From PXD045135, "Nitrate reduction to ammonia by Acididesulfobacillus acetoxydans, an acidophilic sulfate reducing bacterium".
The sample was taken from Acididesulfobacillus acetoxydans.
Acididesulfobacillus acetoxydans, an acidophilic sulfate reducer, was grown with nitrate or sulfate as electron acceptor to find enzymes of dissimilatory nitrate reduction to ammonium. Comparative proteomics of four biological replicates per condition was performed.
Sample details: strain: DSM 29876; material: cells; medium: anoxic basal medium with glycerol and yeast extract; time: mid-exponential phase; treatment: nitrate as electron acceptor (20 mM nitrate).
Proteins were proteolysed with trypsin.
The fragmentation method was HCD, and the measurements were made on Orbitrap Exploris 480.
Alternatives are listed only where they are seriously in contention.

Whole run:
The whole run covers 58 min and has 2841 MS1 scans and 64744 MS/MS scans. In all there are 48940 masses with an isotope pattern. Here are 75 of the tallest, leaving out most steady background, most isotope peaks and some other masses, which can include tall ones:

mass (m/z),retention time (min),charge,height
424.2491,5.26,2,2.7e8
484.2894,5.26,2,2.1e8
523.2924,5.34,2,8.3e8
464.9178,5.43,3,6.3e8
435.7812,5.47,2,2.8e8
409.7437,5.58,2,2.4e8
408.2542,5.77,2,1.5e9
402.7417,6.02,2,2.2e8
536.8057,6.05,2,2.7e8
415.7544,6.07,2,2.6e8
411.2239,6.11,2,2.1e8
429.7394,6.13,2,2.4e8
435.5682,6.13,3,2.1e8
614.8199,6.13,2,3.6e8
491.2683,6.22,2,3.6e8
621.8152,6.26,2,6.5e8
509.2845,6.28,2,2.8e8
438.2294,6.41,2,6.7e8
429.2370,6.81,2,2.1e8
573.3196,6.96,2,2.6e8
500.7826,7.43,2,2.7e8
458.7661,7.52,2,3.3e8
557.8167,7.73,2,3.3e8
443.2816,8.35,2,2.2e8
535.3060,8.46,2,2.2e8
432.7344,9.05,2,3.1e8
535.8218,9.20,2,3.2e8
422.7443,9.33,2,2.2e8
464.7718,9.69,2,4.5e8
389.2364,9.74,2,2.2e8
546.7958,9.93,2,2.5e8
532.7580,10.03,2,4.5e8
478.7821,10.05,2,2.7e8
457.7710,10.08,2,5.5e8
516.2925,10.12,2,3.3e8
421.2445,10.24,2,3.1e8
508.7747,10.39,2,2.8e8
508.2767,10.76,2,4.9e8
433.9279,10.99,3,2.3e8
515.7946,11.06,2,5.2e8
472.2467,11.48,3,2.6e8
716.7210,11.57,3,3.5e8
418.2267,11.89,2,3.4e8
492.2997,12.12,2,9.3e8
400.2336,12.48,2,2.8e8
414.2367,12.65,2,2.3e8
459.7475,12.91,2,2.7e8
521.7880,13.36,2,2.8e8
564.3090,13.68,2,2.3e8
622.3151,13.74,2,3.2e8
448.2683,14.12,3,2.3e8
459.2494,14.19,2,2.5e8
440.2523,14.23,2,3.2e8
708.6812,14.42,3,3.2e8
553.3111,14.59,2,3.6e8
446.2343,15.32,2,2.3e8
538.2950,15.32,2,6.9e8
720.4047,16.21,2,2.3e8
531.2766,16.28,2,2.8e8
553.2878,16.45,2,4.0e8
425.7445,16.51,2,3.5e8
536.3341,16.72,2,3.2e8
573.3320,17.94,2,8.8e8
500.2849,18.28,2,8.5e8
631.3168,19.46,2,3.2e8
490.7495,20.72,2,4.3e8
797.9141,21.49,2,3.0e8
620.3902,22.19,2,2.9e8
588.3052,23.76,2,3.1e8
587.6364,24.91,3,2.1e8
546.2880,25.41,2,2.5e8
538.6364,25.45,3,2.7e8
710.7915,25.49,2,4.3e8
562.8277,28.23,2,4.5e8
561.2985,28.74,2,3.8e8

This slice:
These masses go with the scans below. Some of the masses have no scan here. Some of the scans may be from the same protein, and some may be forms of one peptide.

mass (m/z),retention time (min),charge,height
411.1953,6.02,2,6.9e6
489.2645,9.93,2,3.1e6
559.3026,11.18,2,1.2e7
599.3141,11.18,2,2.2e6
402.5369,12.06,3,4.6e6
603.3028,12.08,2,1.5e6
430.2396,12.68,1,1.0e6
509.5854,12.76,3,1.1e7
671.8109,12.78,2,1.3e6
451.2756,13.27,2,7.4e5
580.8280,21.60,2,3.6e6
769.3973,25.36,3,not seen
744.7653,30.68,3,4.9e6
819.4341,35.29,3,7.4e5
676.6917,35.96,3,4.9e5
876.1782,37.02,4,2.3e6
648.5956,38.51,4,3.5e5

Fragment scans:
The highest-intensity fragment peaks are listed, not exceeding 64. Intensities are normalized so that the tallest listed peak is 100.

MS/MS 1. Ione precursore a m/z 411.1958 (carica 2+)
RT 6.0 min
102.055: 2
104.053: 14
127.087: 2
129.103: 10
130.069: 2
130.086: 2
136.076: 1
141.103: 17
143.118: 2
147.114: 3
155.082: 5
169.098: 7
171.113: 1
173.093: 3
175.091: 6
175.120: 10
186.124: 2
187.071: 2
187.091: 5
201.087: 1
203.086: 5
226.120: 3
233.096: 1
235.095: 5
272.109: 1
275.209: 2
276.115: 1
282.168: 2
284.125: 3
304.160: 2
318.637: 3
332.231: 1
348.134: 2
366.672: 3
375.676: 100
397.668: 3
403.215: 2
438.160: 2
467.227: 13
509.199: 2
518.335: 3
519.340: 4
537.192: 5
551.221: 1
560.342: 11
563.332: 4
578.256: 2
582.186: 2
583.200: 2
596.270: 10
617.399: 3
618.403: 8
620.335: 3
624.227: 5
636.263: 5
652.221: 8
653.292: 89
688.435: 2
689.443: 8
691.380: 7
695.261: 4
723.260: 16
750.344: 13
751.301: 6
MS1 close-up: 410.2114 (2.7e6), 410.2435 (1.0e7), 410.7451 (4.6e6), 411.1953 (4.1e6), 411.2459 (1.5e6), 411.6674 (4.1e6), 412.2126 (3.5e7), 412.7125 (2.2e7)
Best candidate: APGEYER 99%
Protein: CoB--CoM heterodisulfide reductase 1 iron-sulfur subunit A (DEACI_0457, A0A8S0W1S7)
Peak annotations: 375.676 = y6++, 653.292 = y5+, 141.103 = a2+, 750.344 = y6+, 467.227 = y3+, 596.270 = y4+, 175.120 = y1+, 169.098 = b2+, 155.082 = int(PG), 636.263 = y5-NH3+, 284.125 = int(PGE), 318.637 = y5-NH3++, 366.672 = y6-H2O++, 226.120 = b3+, 102.055 = E immonium, 187.071 = int(GE), 127.087 = int(PG-CO), 304.160 = y2+, 578.256 = y4-H2O+, 136.076 = Y immonium
Apparently also in the isolation window: MAVSVGKK/2 at m/z 410.24, with 147.114 = y1+, 203.086 = b2+, 275.209 = y2+, 332.231 = y3+, 518.335 = y5+, 617.399 = y6+, 688.435 = y7+

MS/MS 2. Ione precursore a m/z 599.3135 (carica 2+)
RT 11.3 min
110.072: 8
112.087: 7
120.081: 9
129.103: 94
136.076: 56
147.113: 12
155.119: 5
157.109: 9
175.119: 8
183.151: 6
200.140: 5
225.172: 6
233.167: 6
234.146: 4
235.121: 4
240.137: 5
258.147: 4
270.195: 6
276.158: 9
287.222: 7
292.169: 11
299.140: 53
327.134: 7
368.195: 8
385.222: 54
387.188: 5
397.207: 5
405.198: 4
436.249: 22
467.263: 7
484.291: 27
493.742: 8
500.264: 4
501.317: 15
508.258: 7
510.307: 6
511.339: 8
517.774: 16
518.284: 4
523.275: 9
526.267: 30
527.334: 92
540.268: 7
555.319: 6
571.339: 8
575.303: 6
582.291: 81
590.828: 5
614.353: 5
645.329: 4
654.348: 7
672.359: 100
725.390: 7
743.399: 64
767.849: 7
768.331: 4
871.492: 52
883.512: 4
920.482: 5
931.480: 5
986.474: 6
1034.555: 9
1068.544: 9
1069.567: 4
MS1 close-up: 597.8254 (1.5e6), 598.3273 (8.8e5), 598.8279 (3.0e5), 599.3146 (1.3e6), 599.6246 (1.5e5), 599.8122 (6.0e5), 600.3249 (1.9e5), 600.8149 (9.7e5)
Best candidate: YYKAPGLEEK 99%
Protein: Molybdate/tungstate-binding protein WtpA (DEACI_1418, A0A8S0X4U6)
Peak annotations: 672.359 = y6+, 129.103 = y1-H2O+, 743.399 = y7+, 136.076 = Y immonium, 299.140 = a2+, 871.492 = y8+, 526.267 = b4+, 436.249 = y8++, 517.774 = y9++, 147.113 = y1+, 292.169 = int(YK), 276.158 = y2+, 1034.555 = y9+, 327.134 = b2+, 508.258 = b4-H2O+, 654.348 = y6-H2O+, 725.390 = y7-H2O+, 575.303 = y5+, 200.140 = int(KA), 397.207 = int(PGLE), 387.188 = y3-H2O+, 258.147 = y2-H2O+, 405.198 = y3+, 518.284 = y4+

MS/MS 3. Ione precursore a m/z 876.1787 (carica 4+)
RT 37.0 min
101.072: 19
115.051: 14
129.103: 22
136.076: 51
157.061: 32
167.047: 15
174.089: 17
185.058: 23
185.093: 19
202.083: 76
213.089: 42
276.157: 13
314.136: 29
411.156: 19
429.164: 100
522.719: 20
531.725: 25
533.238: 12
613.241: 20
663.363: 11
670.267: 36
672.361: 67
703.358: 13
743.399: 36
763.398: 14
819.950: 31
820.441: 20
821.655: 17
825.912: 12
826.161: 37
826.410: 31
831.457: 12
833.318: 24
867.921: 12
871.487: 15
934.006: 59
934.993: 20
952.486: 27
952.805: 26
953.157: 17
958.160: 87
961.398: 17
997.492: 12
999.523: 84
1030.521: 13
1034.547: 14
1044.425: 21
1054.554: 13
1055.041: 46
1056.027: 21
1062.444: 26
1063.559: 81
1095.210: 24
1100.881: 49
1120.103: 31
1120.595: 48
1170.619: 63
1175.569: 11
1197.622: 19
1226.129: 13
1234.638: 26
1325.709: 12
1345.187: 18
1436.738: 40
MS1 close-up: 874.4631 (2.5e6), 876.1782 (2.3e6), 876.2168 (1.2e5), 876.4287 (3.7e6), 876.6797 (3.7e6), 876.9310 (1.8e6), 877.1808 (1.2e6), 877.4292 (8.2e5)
Relative to scan 2, this peptide measures about 2304.07 Da heavier. The peaks in common include that scan's y2+, y6+, y7+, y8+ and y9+.
Best candidate: SNPDTDPSGYQTLQMLDLAEKYYKAPGLEEK 99%
Protein: Molybdate/tungstate-binding protein WtpA (DEACI_1418, A0A8S0X4U6)
Peak annotations: 429.164 = int(PDTD), 958.160 = y25+++, 999.523 = y17++, 1063.559 = y18++, 202.083 = b2+, 672.361 = y6+, 1170.619 = y20++, 934.006 = y16++, 136.076 = Y immonium, 1100.881 = y29+++, 1120.595 = y19++ iso1, 1055.041 = y18-NH3++, 213.089 = int(PD), 1436.738 = y25++, 826.161 = y29++++ iso1, 743.399 = y7+, 1120.103 = y19++, 826.410 = y29++++ iso2, 819.950 = y14++, 314.136 = int(PDT), 1234.638 = y21++, 185.058 = b2-NH3+, 129.103 = y1-H2O+, 101.072 = Q immonium, 185.093 = int(PS), 1197.622 = y10+, 174.089 = a2+, 871.487 = y8+, 1034.547 = y9+, 763.398 = y13++, 1226.129 = y21-NH3++, 1054.554 = y18-H2O++, 276.157 = y2+, 825.912 = y29++++, 1325.709 = y11+, 533.238 = int(PSGYQ), 663.363 = y11++

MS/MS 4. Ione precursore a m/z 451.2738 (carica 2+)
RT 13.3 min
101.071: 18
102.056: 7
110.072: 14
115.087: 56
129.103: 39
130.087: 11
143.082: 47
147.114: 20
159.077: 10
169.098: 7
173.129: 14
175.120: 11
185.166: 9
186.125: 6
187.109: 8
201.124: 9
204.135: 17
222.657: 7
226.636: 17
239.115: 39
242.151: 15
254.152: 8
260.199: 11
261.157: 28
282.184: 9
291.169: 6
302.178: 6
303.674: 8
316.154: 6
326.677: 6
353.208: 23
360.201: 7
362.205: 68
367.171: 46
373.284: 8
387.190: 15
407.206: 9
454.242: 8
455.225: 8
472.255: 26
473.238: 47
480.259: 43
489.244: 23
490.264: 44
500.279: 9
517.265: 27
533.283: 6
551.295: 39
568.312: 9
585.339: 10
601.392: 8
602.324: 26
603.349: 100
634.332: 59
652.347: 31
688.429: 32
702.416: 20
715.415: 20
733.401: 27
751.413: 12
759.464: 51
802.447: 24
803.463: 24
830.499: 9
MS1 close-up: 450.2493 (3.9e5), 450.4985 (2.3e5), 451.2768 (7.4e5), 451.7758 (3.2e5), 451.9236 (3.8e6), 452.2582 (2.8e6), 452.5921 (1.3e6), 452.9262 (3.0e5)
Best candidate: AAASEVILK 99%
Protein: CoB--CoM heterodisulfide reductase 1 iron-sulfur subunit A (DEACI_0457, A0A8S0W1S7)
Peak annotations: 115.087 = a2+, 759.464 = y7+, 143.082 = b2+, 129.103 = y1-H2O+, 688.429 = y6+, 147.114 = y1+, 130.087 = y1-NH3+, 260.199 = y2+, 830.499 = y8+, 373.284 = y3+, 601.392 = y5+, 102.056 = E immonium, 186.125 = a3+
Apparently also in the isolation window: THQLATVLQTGGK/3 at m/z 451.92, with 204.135 = y2+, 239.115 = b2+, 261.157 = y3+, 362.205 = y4+, 480.259 = b4+, 490.264 = y5+, 551.295 = b5+, 603.349 = y6+, 652.347 = b6+, 702.416 = y7+, 751.413 = b7+, 803.463 = y8+

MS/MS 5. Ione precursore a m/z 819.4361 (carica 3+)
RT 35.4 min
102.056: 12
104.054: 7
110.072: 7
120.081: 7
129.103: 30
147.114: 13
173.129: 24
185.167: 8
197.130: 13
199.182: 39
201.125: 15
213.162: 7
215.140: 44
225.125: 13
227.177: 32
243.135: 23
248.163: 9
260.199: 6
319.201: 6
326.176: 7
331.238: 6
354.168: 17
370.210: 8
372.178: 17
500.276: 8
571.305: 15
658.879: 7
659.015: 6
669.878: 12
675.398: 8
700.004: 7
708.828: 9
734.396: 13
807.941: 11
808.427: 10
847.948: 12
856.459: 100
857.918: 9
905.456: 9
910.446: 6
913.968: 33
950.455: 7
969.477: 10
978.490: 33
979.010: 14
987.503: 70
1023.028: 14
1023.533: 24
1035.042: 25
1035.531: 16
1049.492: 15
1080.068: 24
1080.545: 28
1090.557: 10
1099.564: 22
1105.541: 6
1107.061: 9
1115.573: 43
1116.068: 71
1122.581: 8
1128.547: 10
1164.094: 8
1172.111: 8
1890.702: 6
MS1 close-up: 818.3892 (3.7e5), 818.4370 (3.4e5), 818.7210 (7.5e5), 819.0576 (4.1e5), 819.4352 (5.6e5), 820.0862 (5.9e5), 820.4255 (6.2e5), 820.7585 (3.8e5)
Best candidate: ILANAPQTNMRDTETELLNALK 90%
Protein: Molybdate/tungstate-binding protein WtpA (DEACI_1418, A0A8S0X4U6)
Peak annotations: 1116.068 = y20++ iso1, 987.503 = y17++, 1115.573 = y20++, 199.182 = a2+, 227.177 = b2+, 129.103 = y1-H2O+, 1023.533 = y18++ iso1, 1023.028 = y18++, 147.114 = y1+, 102.056 = E immonium, 1107.061 = y20-NH3++, 1172.111 = y21++, 370.210 = int(LANA), 104.054 = M immonium, 331.238 = y3+, 260.199 = y2+

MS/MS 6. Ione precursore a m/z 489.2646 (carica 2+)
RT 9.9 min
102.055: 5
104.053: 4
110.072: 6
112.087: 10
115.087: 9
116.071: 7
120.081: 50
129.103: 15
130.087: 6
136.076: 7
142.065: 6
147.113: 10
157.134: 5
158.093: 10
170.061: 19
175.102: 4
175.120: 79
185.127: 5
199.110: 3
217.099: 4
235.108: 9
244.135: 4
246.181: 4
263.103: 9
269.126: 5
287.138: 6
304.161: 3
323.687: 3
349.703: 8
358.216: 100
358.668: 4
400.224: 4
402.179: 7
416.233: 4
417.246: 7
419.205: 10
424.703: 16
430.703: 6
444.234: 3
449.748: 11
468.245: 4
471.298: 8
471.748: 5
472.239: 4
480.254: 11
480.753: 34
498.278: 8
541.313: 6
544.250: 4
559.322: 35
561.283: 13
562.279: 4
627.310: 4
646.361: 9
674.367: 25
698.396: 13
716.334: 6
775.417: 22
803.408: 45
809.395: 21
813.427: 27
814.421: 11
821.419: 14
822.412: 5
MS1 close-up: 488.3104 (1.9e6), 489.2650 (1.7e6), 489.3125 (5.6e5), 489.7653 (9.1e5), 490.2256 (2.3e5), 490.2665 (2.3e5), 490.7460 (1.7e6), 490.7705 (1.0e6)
Best candidate: FDRAALER 99%
Protein: Uncharacterized protein (DEACI_2558, A0A8S0XXP1)
Peak annotations: 358.216 = y6++, 175.120 = y1+, 120.081 = F immonium, 803.408 = b7+, 559.322 = y5+, 480.753 = parent-NH3++, 813.427 = y7-NH3+, 674.367 = b6+, 775.417 = a7+, 698.396 = y6-NH3+, 561.283 = b5+, 480.254 = parent-H2O++, 158.093 = y1-NH3+, 112.087 = R-NH3 immonium, 419.205 = b3+, 263.103 = b2+, 235.108 = a2+, 349.703 = y6-NH3++, 402.179 = b3-NH3+, 417.246 = y3+, 541.313 = y5-H2O+, 287.138 = y2-NH3+, 102.055 = E immonium, 544.250 = b5-NH3+, 400.224 = y3-NH3+, 472.239 = b4-H2O+, 304.161 = y2+

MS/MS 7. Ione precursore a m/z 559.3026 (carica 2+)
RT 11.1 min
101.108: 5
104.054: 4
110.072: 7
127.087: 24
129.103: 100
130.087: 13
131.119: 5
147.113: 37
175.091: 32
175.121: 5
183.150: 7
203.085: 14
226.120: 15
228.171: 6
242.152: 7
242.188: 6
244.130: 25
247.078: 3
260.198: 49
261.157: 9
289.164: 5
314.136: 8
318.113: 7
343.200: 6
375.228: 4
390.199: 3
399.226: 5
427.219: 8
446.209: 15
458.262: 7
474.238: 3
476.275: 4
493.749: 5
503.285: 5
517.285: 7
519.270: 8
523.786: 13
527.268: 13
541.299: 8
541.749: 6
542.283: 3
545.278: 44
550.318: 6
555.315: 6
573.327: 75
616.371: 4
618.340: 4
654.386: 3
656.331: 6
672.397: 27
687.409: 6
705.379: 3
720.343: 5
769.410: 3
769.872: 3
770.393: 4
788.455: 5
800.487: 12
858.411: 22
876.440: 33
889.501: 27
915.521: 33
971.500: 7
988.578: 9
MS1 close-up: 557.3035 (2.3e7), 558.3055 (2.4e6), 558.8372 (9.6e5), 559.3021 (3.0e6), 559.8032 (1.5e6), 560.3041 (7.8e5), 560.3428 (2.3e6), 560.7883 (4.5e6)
Best candidate: AMDKVPTDIK 99%
Protein: Molybdate/tungstate-binding protein WtpA (DEACI_1418, A0A8S0X4U6)
Peak annotations: 129.103 = y1-H2O+, 573.327 = y5+, 260.198 = y2+, 545.278 = b5+, 147.113 = y1+, 915.521 = y8+, 175.091 = a2+, 672.397 = y6+, 244.130 = int(DK), 858.411 = b8+, 446.209 = b4+, 203.085 = b2+, 523.786 = y9++, 130.087 = y1-NH3+, 527.268 = b5-H2O+, 800.487 = y7+, 427.219 = int(PTDI), 314.136 = int(PTD), 458.262 = y8++, 517.285 = a5+, 318.113 = b3+, 971.500 = b9+, 343.200 = int(DKV), 242.188 = y2-H2O+, 555.315 = y5-H2O+, 101.108 = K immonium, 375.228 = y3+, 476.275 = y4+, 104.054 = M immonium, 247.078 = int(MD), 654.386 = y6-H2O+, 474.238 = int(MDKV)
Apparently also in the isolation window: KVTTALLENK/2 at m/z 558.84, with 228.171 = b2+, 261.157 = y2+, 390.199 = y3+, 503.285 = y4+, 616.371 = y5+, 687.409 = y6+, 788.455 = y7+, 889.501 = y8+, 988.578 = y9+

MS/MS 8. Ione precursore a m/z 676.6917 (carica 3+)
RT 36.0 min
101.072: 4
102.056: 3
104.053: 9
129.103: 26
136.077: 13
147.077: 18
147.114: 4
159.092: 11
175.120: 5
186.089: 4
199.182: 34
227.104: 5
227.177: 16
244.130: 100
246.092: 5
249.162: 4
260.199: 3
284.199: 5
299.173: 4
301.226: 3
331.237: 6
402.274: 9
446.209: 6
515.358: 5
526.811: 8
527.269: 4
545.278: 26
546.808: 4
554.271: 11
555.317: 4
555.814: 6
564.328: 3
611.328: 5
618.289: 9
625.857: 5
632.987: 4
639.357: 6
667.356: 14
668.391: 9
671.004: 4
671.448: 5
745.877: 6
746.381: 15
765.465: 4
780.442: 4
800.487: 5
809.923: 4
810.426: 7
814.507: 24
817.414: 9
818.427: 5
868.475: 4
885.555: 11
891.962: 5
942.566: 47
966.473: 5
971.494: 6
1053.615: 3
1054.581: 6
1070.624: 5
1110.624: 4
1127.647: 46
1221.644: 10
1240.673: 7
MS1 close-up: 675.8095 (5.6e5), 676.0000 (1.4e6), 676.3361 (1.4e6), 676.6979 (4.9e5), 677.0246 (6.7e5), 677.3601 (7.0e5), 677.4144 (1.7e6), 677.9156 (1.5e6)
Against scan 7, this peptide measures about 910.46 Da heavier. The peaks in common include scan 7's b4+, b5+ and b9+.
Best candidate: AMDKVPTDIKSLVEAWPQ 90%
Protein: Molybdate/tungstate-binding protein WtpA (DEACI_1418, A0A8S0X4U6)
Peak annotations: 244.130 = y2+, 545.278 = b5+, 147.077 = y1+, 159.092 = W immonium, 104.053 = M immonium, 971.494 = b9+, 446.209 = b4+, 227.104 = y2-NH3+, 527.269 = b5-H2O+, 101.072 = Q immonium, 555.317 = int(PTDIK), 102.056 = E immonium
Apparently also in the isolation window: LLGQGAGEILAALK/2 at m/z 677.41, with 147.114 = y1+, 227.177 = b2+, 260.199 = y2+, 284.199 = b3+, 331.237 = y3+, 402.274 = y4+, 515.358 = y5+, 814.507 = y8+, 942.566 = y10+, 1070.624 = y11+, 1127.647 = y12+

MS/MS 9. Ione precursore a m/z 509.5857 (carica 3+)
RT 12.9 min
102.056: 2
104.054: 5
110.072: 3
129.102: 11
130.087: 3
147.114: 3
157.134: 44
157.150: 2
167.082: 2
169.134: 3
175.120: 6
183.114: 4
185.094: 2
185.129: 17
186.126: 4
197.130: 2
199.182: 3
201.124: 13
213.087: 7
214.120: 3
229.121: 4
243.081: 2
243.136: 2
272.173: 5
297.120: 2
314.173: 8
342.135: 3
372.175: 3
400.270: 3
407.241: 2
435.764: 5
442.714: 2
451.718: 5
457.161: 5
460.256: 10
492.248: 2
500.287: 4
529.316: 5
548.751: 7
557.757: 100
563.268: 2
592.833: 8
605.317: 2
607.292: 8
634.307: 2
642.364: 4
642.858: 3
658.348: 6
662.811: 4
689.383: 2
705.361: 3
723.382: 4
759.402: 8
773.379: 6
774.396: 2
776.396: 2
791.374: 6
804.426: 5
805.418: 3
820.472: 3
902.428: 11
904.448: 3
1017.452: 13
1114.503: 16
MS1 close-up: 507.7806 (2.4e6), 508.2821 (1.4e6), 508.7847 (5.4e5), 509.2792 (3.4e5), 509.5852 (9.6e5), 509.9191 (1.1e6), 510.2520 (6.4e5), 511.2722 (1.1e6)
Best candidate: AIEVPDEDEEKPR 99%
Protein: CoB--CoM heterodisulfide reductase 1 iron-sulfur subunit A (DEACI_0457, A0A8S0W1S7)
Peak annotations: 557.757 = y9++, 157.134 = a2+, 185.129 = b2+, 1114.503 = y9+, 1017.452 = y8+, 201.124 = int(EV-CO), 902.428 = y7+, 314.173 = b3+, 607.292 = y10++, 213.087 = int(PD), 548.751 = y9-H2O++, 773.379 = y6+, 658.348 = y5+, 175.120 = y1+, 272.173 = y2+, 451.718 = y7++, 457.161 = int(PDED), 529.316 = y4+, 229.121 = int(EV), 662.811 = y11-H2O++, 169.134 = int(VP-CO), 400.270 = y3+, 185.094 = int(PD-CO), 197.130 = int(VP), 442.714 = y7-H2O++, 102.056 = E immonium, 243.136 = int(IE)

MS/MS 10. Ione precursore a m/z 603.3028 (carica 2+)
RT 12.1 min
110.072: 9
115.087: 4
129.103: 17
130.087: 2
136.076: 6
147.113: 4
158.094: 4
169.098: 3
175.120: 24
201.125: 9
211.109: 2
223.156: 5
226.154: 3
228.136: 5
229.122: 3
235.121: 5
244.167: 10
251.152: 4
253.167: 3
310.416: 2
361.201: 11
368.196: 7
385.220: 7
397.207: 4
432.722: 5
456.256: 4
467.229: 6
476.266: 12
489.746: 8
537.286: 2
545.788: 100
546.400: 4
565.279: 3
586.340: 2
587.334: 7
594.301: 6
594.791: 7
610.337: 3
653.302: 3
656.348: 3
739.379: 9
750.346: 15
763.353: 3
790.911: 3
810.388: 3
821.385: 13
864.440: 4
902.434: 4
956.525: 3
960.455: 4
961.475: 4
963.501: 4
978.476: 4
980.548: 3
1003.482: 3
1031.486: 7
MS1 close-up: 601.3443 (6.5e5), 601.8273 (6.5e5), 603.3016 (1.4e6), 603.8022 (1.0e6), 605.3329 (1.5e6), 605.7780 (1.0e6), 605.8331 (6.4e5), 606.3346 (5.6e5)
Relative to scan 1, this peptide measures about 384.21 Da heavier. Recurring here: that scan's y1+, y3+, y5+ and y6+. Moved by the same mass: scan 1's b3+ to 610.337 (b6+ here).
Best candidate: DLRAPGEYER 99%
Protein: CoB--CoM heterodisulfide reductase 1 iron-sulfur subunit A (DEACI_0457, A0A8S0W1S7)
Peak annotations: 545.788 = y9++, 175.120 = y1+, 750.346 = y6+, 821.385 = y7+, 201.125 = a2+, 739.379 = b7+, 1031.486 = b9+, 385.220 = b3+, 368.196 = b3-NH3+, 594.791 = parent-NH3++, 467.229 = y3+, 136.076 = Y immonium, 594.301 = parent-H2O++, 158.094 = y1-NH3+, 456.256 = b4+, 960.455 = y8-NH3+, 902.434 = b8+, 610.337 = b6+, 229.122 = b2+, 653.302 = y5+, 169.098 = int(AP), 211.109 = b2-H2O+

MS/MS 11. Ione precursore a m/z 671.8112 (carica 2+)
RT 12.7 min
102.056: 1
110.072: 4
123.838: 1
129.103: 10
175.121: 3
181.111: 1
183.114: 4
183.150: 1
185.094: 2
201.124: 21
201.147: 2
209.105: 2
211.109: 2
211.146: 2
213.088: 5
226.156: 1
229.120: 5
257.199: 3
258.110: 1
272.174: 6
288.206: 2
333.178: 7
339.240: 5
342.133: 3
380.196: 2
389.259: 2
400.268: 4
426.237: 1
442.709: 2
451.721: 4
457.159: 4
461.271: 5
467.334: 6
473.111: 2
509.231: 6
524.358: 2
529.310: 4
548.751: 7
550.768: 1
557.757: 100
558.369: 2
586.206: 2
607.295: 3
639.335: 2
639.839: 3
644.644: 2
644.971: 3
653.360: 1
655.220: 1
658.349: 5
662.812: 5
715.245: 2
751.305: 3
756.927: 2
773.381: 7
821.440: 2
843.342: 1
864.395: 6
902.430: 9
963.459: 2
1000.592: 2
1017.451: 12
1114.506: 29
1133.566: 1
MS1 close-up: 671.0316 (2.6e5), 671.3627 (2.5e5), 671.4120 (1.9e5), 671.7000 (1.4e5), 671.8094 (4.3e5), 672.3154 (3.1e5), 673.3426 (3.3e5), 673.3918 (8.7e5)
Against scan 9, the neutral mass is about 184.13 Da lighter. The two peak together, so the shorter may have broken off the longer in the ion source. Shared peaks include scan 9's y5+, y6+, y7+, y7++, y8+, y9+, y9++ and y10++.
Best candidate: EVPDEDEEKPR 99%
Protein: CoB--CoM heterodisulfide reductase 1 iron-sulfur subunit A (DEACI_0457, A0A8S0W1S7)
Peak annotations: 557.757 = y9++, 1114.506 = y9+, 201.124 = a2+, 1017.451 = y8+, 902.430 = y7+, 548.751 = y9-H2O++, 773.381 = y6+, 509.231 = y8++, 272.174 = y2+, 229.120 = b2+, 213.088 = int(PD), 658.349 = y5+, 662.812 = parent-H2O++, 457.159 = int(PDED), 400.268 = y3+, 451.721 = y7++, 529.310 = y4+, 175.121 = y1+, 342.133 = int(PDE), 607.295 = y10++, 715.245 = int(PDEDEE), 211.109 = b2-H2O+, 185.094 = int(PD-CO), 442.709 = y7-H2O++, 586.206 = int(PDEDE), 226.156 = int(KP), 102.056 = a1+

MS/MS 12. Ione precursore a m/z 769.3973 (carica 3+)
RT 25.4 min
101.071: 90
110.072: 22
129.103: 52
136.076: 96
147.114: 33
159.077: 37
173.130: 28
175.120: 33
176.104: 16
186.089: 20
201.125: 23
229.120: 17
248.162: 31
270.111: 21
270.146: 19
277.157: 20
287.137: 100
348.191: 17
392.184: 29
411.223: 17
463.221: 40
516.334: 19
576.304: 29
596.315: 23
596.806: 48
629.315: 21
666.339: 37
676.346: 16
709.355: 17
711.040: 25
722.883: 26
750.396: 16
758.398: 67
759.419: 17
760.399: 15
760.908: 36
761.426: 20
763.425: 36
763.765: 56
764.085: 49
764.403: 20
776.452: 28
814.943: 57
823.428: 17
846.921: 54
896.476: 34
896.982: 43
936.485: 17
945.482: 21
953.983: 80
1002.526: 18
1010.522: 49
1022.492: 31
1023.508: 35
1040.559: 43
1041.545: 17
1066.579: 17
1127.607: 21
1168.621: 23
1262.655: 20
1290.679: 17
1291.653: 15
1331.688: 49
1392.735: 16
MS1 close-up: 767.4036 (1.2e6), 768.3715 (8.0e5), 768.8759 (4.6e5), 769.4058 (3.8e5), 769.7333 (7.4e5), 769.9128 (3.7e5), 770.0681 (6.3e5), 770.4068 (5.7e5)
Best candidate: TGQIDYLAIYQSDAKQNHLK 99%
Protein: Molybdate/tungstate-binding protein WtpA (DEACI_1418, A0A8S0X4U6)
Peak annotations: 287.137 = b3+, 136.076 = Y immonium, 101.071 = Q immonium, 953.983 = y16++, 758.398 = y13++, 814.943 = y14++, 129.103 = y1-H2O+, 1331.688 = y11+, 1010.522 = y17++, 896.982 = y15++ iso1, 1040.559 = y9+, 463.221 = int(DYLA), 159.077 = b2+, 666.339 = y11++, 1023.508 = y9-NH3+, 896.476 = y15++, 147.114 = y1+, 576.304 = y10-NH3++, 392.184 = int(IDY), 722.883 = y12++, 201.125 = int(ID-CO), 1168.621 = y10+, 110.072 = H immonium, 945.482 = y16-NH3++, 270.111 = b3-NH3+, 277.157 = int(YL), 186.089 = int(GQ), 348.191 = int(YLA), 229.120 = int(ID), 936.485 = y8-NH3+

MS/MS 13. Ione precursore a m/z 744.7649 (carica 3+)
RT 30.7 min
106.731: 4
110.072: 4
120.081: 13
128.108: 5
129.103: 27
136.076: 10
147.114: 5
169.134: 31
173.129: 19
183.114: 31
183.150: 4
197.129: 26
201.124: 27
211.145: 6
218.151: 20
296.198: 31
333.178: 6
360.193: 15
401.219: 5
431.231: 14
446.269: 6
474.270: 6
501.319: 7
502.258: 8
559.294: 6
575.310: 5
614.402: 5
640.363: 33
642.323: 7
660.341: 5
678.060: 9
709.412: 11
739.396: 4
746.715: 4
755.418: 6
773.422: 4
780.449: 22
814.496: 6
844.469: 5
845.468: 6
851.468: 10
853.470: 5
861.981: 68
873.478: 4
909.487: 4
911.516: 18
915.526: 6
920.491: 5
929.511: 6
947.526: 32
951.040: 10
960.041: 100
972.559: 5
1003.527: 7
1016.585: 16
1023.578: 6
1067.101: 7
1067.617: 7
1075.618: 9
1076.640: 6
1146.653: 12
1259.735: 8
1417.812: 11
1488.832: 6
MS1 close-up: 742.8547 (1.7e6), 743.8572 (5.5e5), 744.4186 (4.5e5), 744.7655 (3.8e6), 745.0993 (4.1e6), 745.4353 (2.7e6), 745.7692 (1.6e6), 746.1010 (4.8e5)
Best candidate: VTLPVYAAGTLAKPFKELDAK 99%
Protein: Molybdate/tungstate-binding protein WtpA (DEACI_1418, A0A8S0X4U6)
Peak annotations: 960.041 = y18++, 861.981 = y16++, 640.363 = y18+++, 947.526 = y8+, 183.114 = b2-H2O+, 296.198 = b3-H2O+, 169.134 = int(PV-CO), 129.103 = y1-H2O+, 201.124 = b2+, 197.129 = int(PV), 780.449 = y15++, 218.151 = y2+, 173.129 = a2+, 911.516 = y17++, 1016.585 = y19++, 360.193 = int(PVY), 431.231 = int(PVYA), 120.081 = F immonium, 1146.653 = y10+, 709.412 = y13++, 1417.812 = y13+, 136.076 = Y immonium, 951.040 = y18-H2O++, 678.060 = y19+++, 1075.618 = y9+, 1259.735 = y11+, 501.319 = int(KPFK), 1067.101 = y20++, 474.270 = y8++, 1488.832 = y14+, 929.511 = y8-H2O+, 211.145 = int(LP), 446.269 = y4+, 333.178 = y3+, 559.294 = int(PVYAAG), 147.114 = y1+, 853.470 = y16-NH3++, 575.310 = y5+, 183.150 = int(LP-CO)

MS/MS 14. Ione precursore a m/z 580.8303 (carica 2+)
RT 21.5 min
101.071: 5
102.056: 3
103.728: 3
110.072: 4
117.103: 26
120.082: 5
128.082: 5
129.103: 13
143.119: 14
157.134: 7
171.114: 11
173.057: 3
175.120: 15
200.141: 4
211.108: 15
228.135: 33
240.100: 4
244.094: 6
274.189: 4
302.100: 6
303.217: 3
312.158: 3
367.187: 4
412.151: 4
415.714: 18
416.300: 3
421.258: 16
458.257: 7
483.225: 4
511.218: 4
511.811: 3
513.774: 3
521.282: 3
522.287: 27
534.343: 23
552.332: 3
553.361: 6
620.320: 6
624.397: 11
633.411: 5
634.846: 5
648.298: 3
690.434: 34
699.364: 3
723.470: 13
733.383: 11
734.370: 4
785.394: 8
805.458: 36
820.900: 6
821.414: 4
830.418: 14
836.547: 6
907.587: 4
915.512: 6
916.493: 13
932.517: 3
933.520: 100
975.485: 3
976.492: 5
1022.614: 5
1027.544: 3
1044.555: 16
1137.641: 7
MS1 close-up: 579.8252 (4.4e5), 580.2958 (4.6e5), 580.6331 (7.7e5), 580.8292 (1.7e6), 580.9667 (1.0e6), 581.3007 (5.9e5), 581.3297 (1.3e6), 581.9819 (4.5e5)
Best candidate: VQQDGVIFVR 99%
Protein: CoB--CoM heterodisulfide reductase 1 iron-sulfur subunit A (DEACI_0457, A0A8S0W1S7)
Peak annotations: 933.520 = y8+, 805.458 = y7+, 690.434 = y6+, 228.135 = b2+, 522.287 = y9-H2O++, 534.343 = y4+, 421.258 = y3+, 1044.555 = y9-NH3+, 175.120 = y1+, 211.108 = b2-NH3+, 916.493 = y8-NH3+, 458.257 = y8-H2O++, 244.094 = int(QD), 915.512 = y8-H2O+, 101.071 = Q immonium, 633.411 = y5+, 120.082 = F immonium, 200.141 = a2+, 511.218 = b5-NH3+, 274.189 = y2+, 173.057 = int(DG)
Apparently also in the isolation window: VAGDEMDDAIVAHIKR/3 at m/z 580.63, with 171.114 = b2+, 303.217 = y2+, 416.300 = y3+, 553.361 = y4+, 624.397 = y5+, 723.470 = y6+, 836.547 = y7+, 907.587 = y8+, 1022.614 = y9+, 1137.641 = y10+

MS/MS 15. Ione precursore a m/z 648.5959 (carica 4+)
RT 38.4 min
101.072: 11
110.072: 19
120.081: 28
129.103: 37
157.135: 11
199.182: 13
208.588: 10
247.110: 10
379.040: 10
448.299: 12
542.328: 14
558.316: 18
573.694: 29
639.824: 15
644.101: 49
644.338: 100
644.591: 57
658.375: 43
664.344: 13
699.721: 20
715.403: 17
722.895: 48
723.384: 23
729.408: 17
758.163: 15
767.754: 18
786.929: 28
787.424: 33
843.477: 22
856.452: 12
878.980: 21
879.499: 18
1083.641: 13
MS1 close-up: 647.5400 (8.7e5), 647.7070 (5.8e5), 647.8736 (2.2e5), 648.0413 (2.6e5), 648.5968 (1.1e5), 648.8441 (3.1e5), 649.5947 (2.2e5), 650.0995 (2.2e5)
Best candidate: QYDAQTKALQESIAELRAELASR 90%
Protein: Uncharacterized protein (DEACI_2558, A0A8S0XXP1)
Peak annotations: 644.338 = parent-NH3++++, 644.591 = parent-NH3++++ iso1, 644.101 = parent-H2O++++, 722.895 = y13++, 658.375 = y12++, 787.424 = y14++ iso1, 786.929 = y14++, 843.477 = y15++, 878.980 = y16++, 558.316 = y10++, 101.072 = a1+

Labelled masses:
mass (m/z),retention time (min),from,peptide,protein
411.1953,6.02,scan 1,APGEYER,CoB--CoM heterodisulfide reductase 1 iron-sulfur subunit A (A0A8S0W1S7)
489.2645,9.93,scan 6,FDRAALER,Uncharacterized protein (A0A8S0XXP1)
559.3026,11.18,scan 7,AMDKVPTDIK,Molybdate/tungstate-binding protein WtpA (A0A8S0X4U6)
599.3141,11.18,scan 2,YYKAPGLEEK,Molybdate/tungstate-binding protein WtpA (A0A8S0X4U6)
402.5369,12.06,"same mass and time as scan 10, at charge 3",DLRAPGEYER,CoB--CoM heterodisulfide reductase 1 iron-sulfur subunit A (A0A8S0W1S7)
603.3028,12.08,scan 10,DLRAPGEYER,CoB--CoM heterodisulfide reductase 1 iron-sulfur subunit A (A0A8S0W1S7)
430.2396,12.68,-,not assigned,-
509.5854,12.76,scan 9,AIEVPDEDEEKPR,CoB--CoM heterodisulfide reductase 1 iron-sulfur subunit A (A0A8S0W1S7)
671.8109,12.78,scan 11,EVPDEDEEKPR,CoB--CoM heterodisulfide reductase 1 iron-sulfur subunit A (A0A8S0W1S7)
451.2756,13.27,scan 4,AAASEVILK,CoB--CoM heterodisulfide reductase 1 iron-sulfur subunit A (A0A8S0W1S7)
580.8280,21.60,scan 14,VQQDGVIFVR,CoB--CoM heterodisulfide reductase 1 iron-sulfur subunit A (A0A8S0W1S7)
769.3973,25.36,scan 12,TGQIDYLAIYQSDAKQNHLK,Molybdate/tungstate-binding protein WtpA (A0A8S0X4U6)
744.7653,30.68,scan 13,VTLPVYAAGTLAKPFKELDAK,Molybdate/tungstate-binding protein WtpA (A0A8S0X4U6)
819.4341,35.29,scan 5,ILANAPQTNMRDTETELLNALK,Molybdate/tungstate-binding protein WtpA (A0A8S0X4U6)
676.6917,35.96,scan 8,AMDKVPTDIKSLVEAWPQ,Molybdate/tungstate-binding protein WtpA (A0A8S0X4U6)
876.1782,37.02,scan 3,SNPDTDPSGYQTLQMLDLAEKYYKAPGLEEK,Molybdate/tungstate-binding protein WtpA (A0A8S0X4U6)
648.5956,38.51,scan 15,QYDAQTKALQESIAELRAELASR,Uncharacterized protein (A0A8S0XXP1)

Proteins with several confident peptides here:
- Scans 1, 4, 9, 10, 11 and 14: 6 peptides of CoB--CoM heterodisulfide reductase 1 iron-sulfur subunit A (DEACI_0457, A0A8S0W1S7). These scans cover residues 344-353, 358-367, 430-438 and 593-605 of its 738 residues.
- Scans 2, 3, 5, 7, 8, 12 and 13: 7 peptides of Molybdate/tungstate-binding protein WtpA (DEACI_1418, A0A8S0X4U6). These scans cover residues 60-80, 180-252 and 335-352 of its 352 residues.
- Scans 6 and 15: 2 peptides of Uncharacterized protein (DEACI_2558, A0A8S0XXP1). These scans cover residues 16-23 and 57-79 of its 81 residues.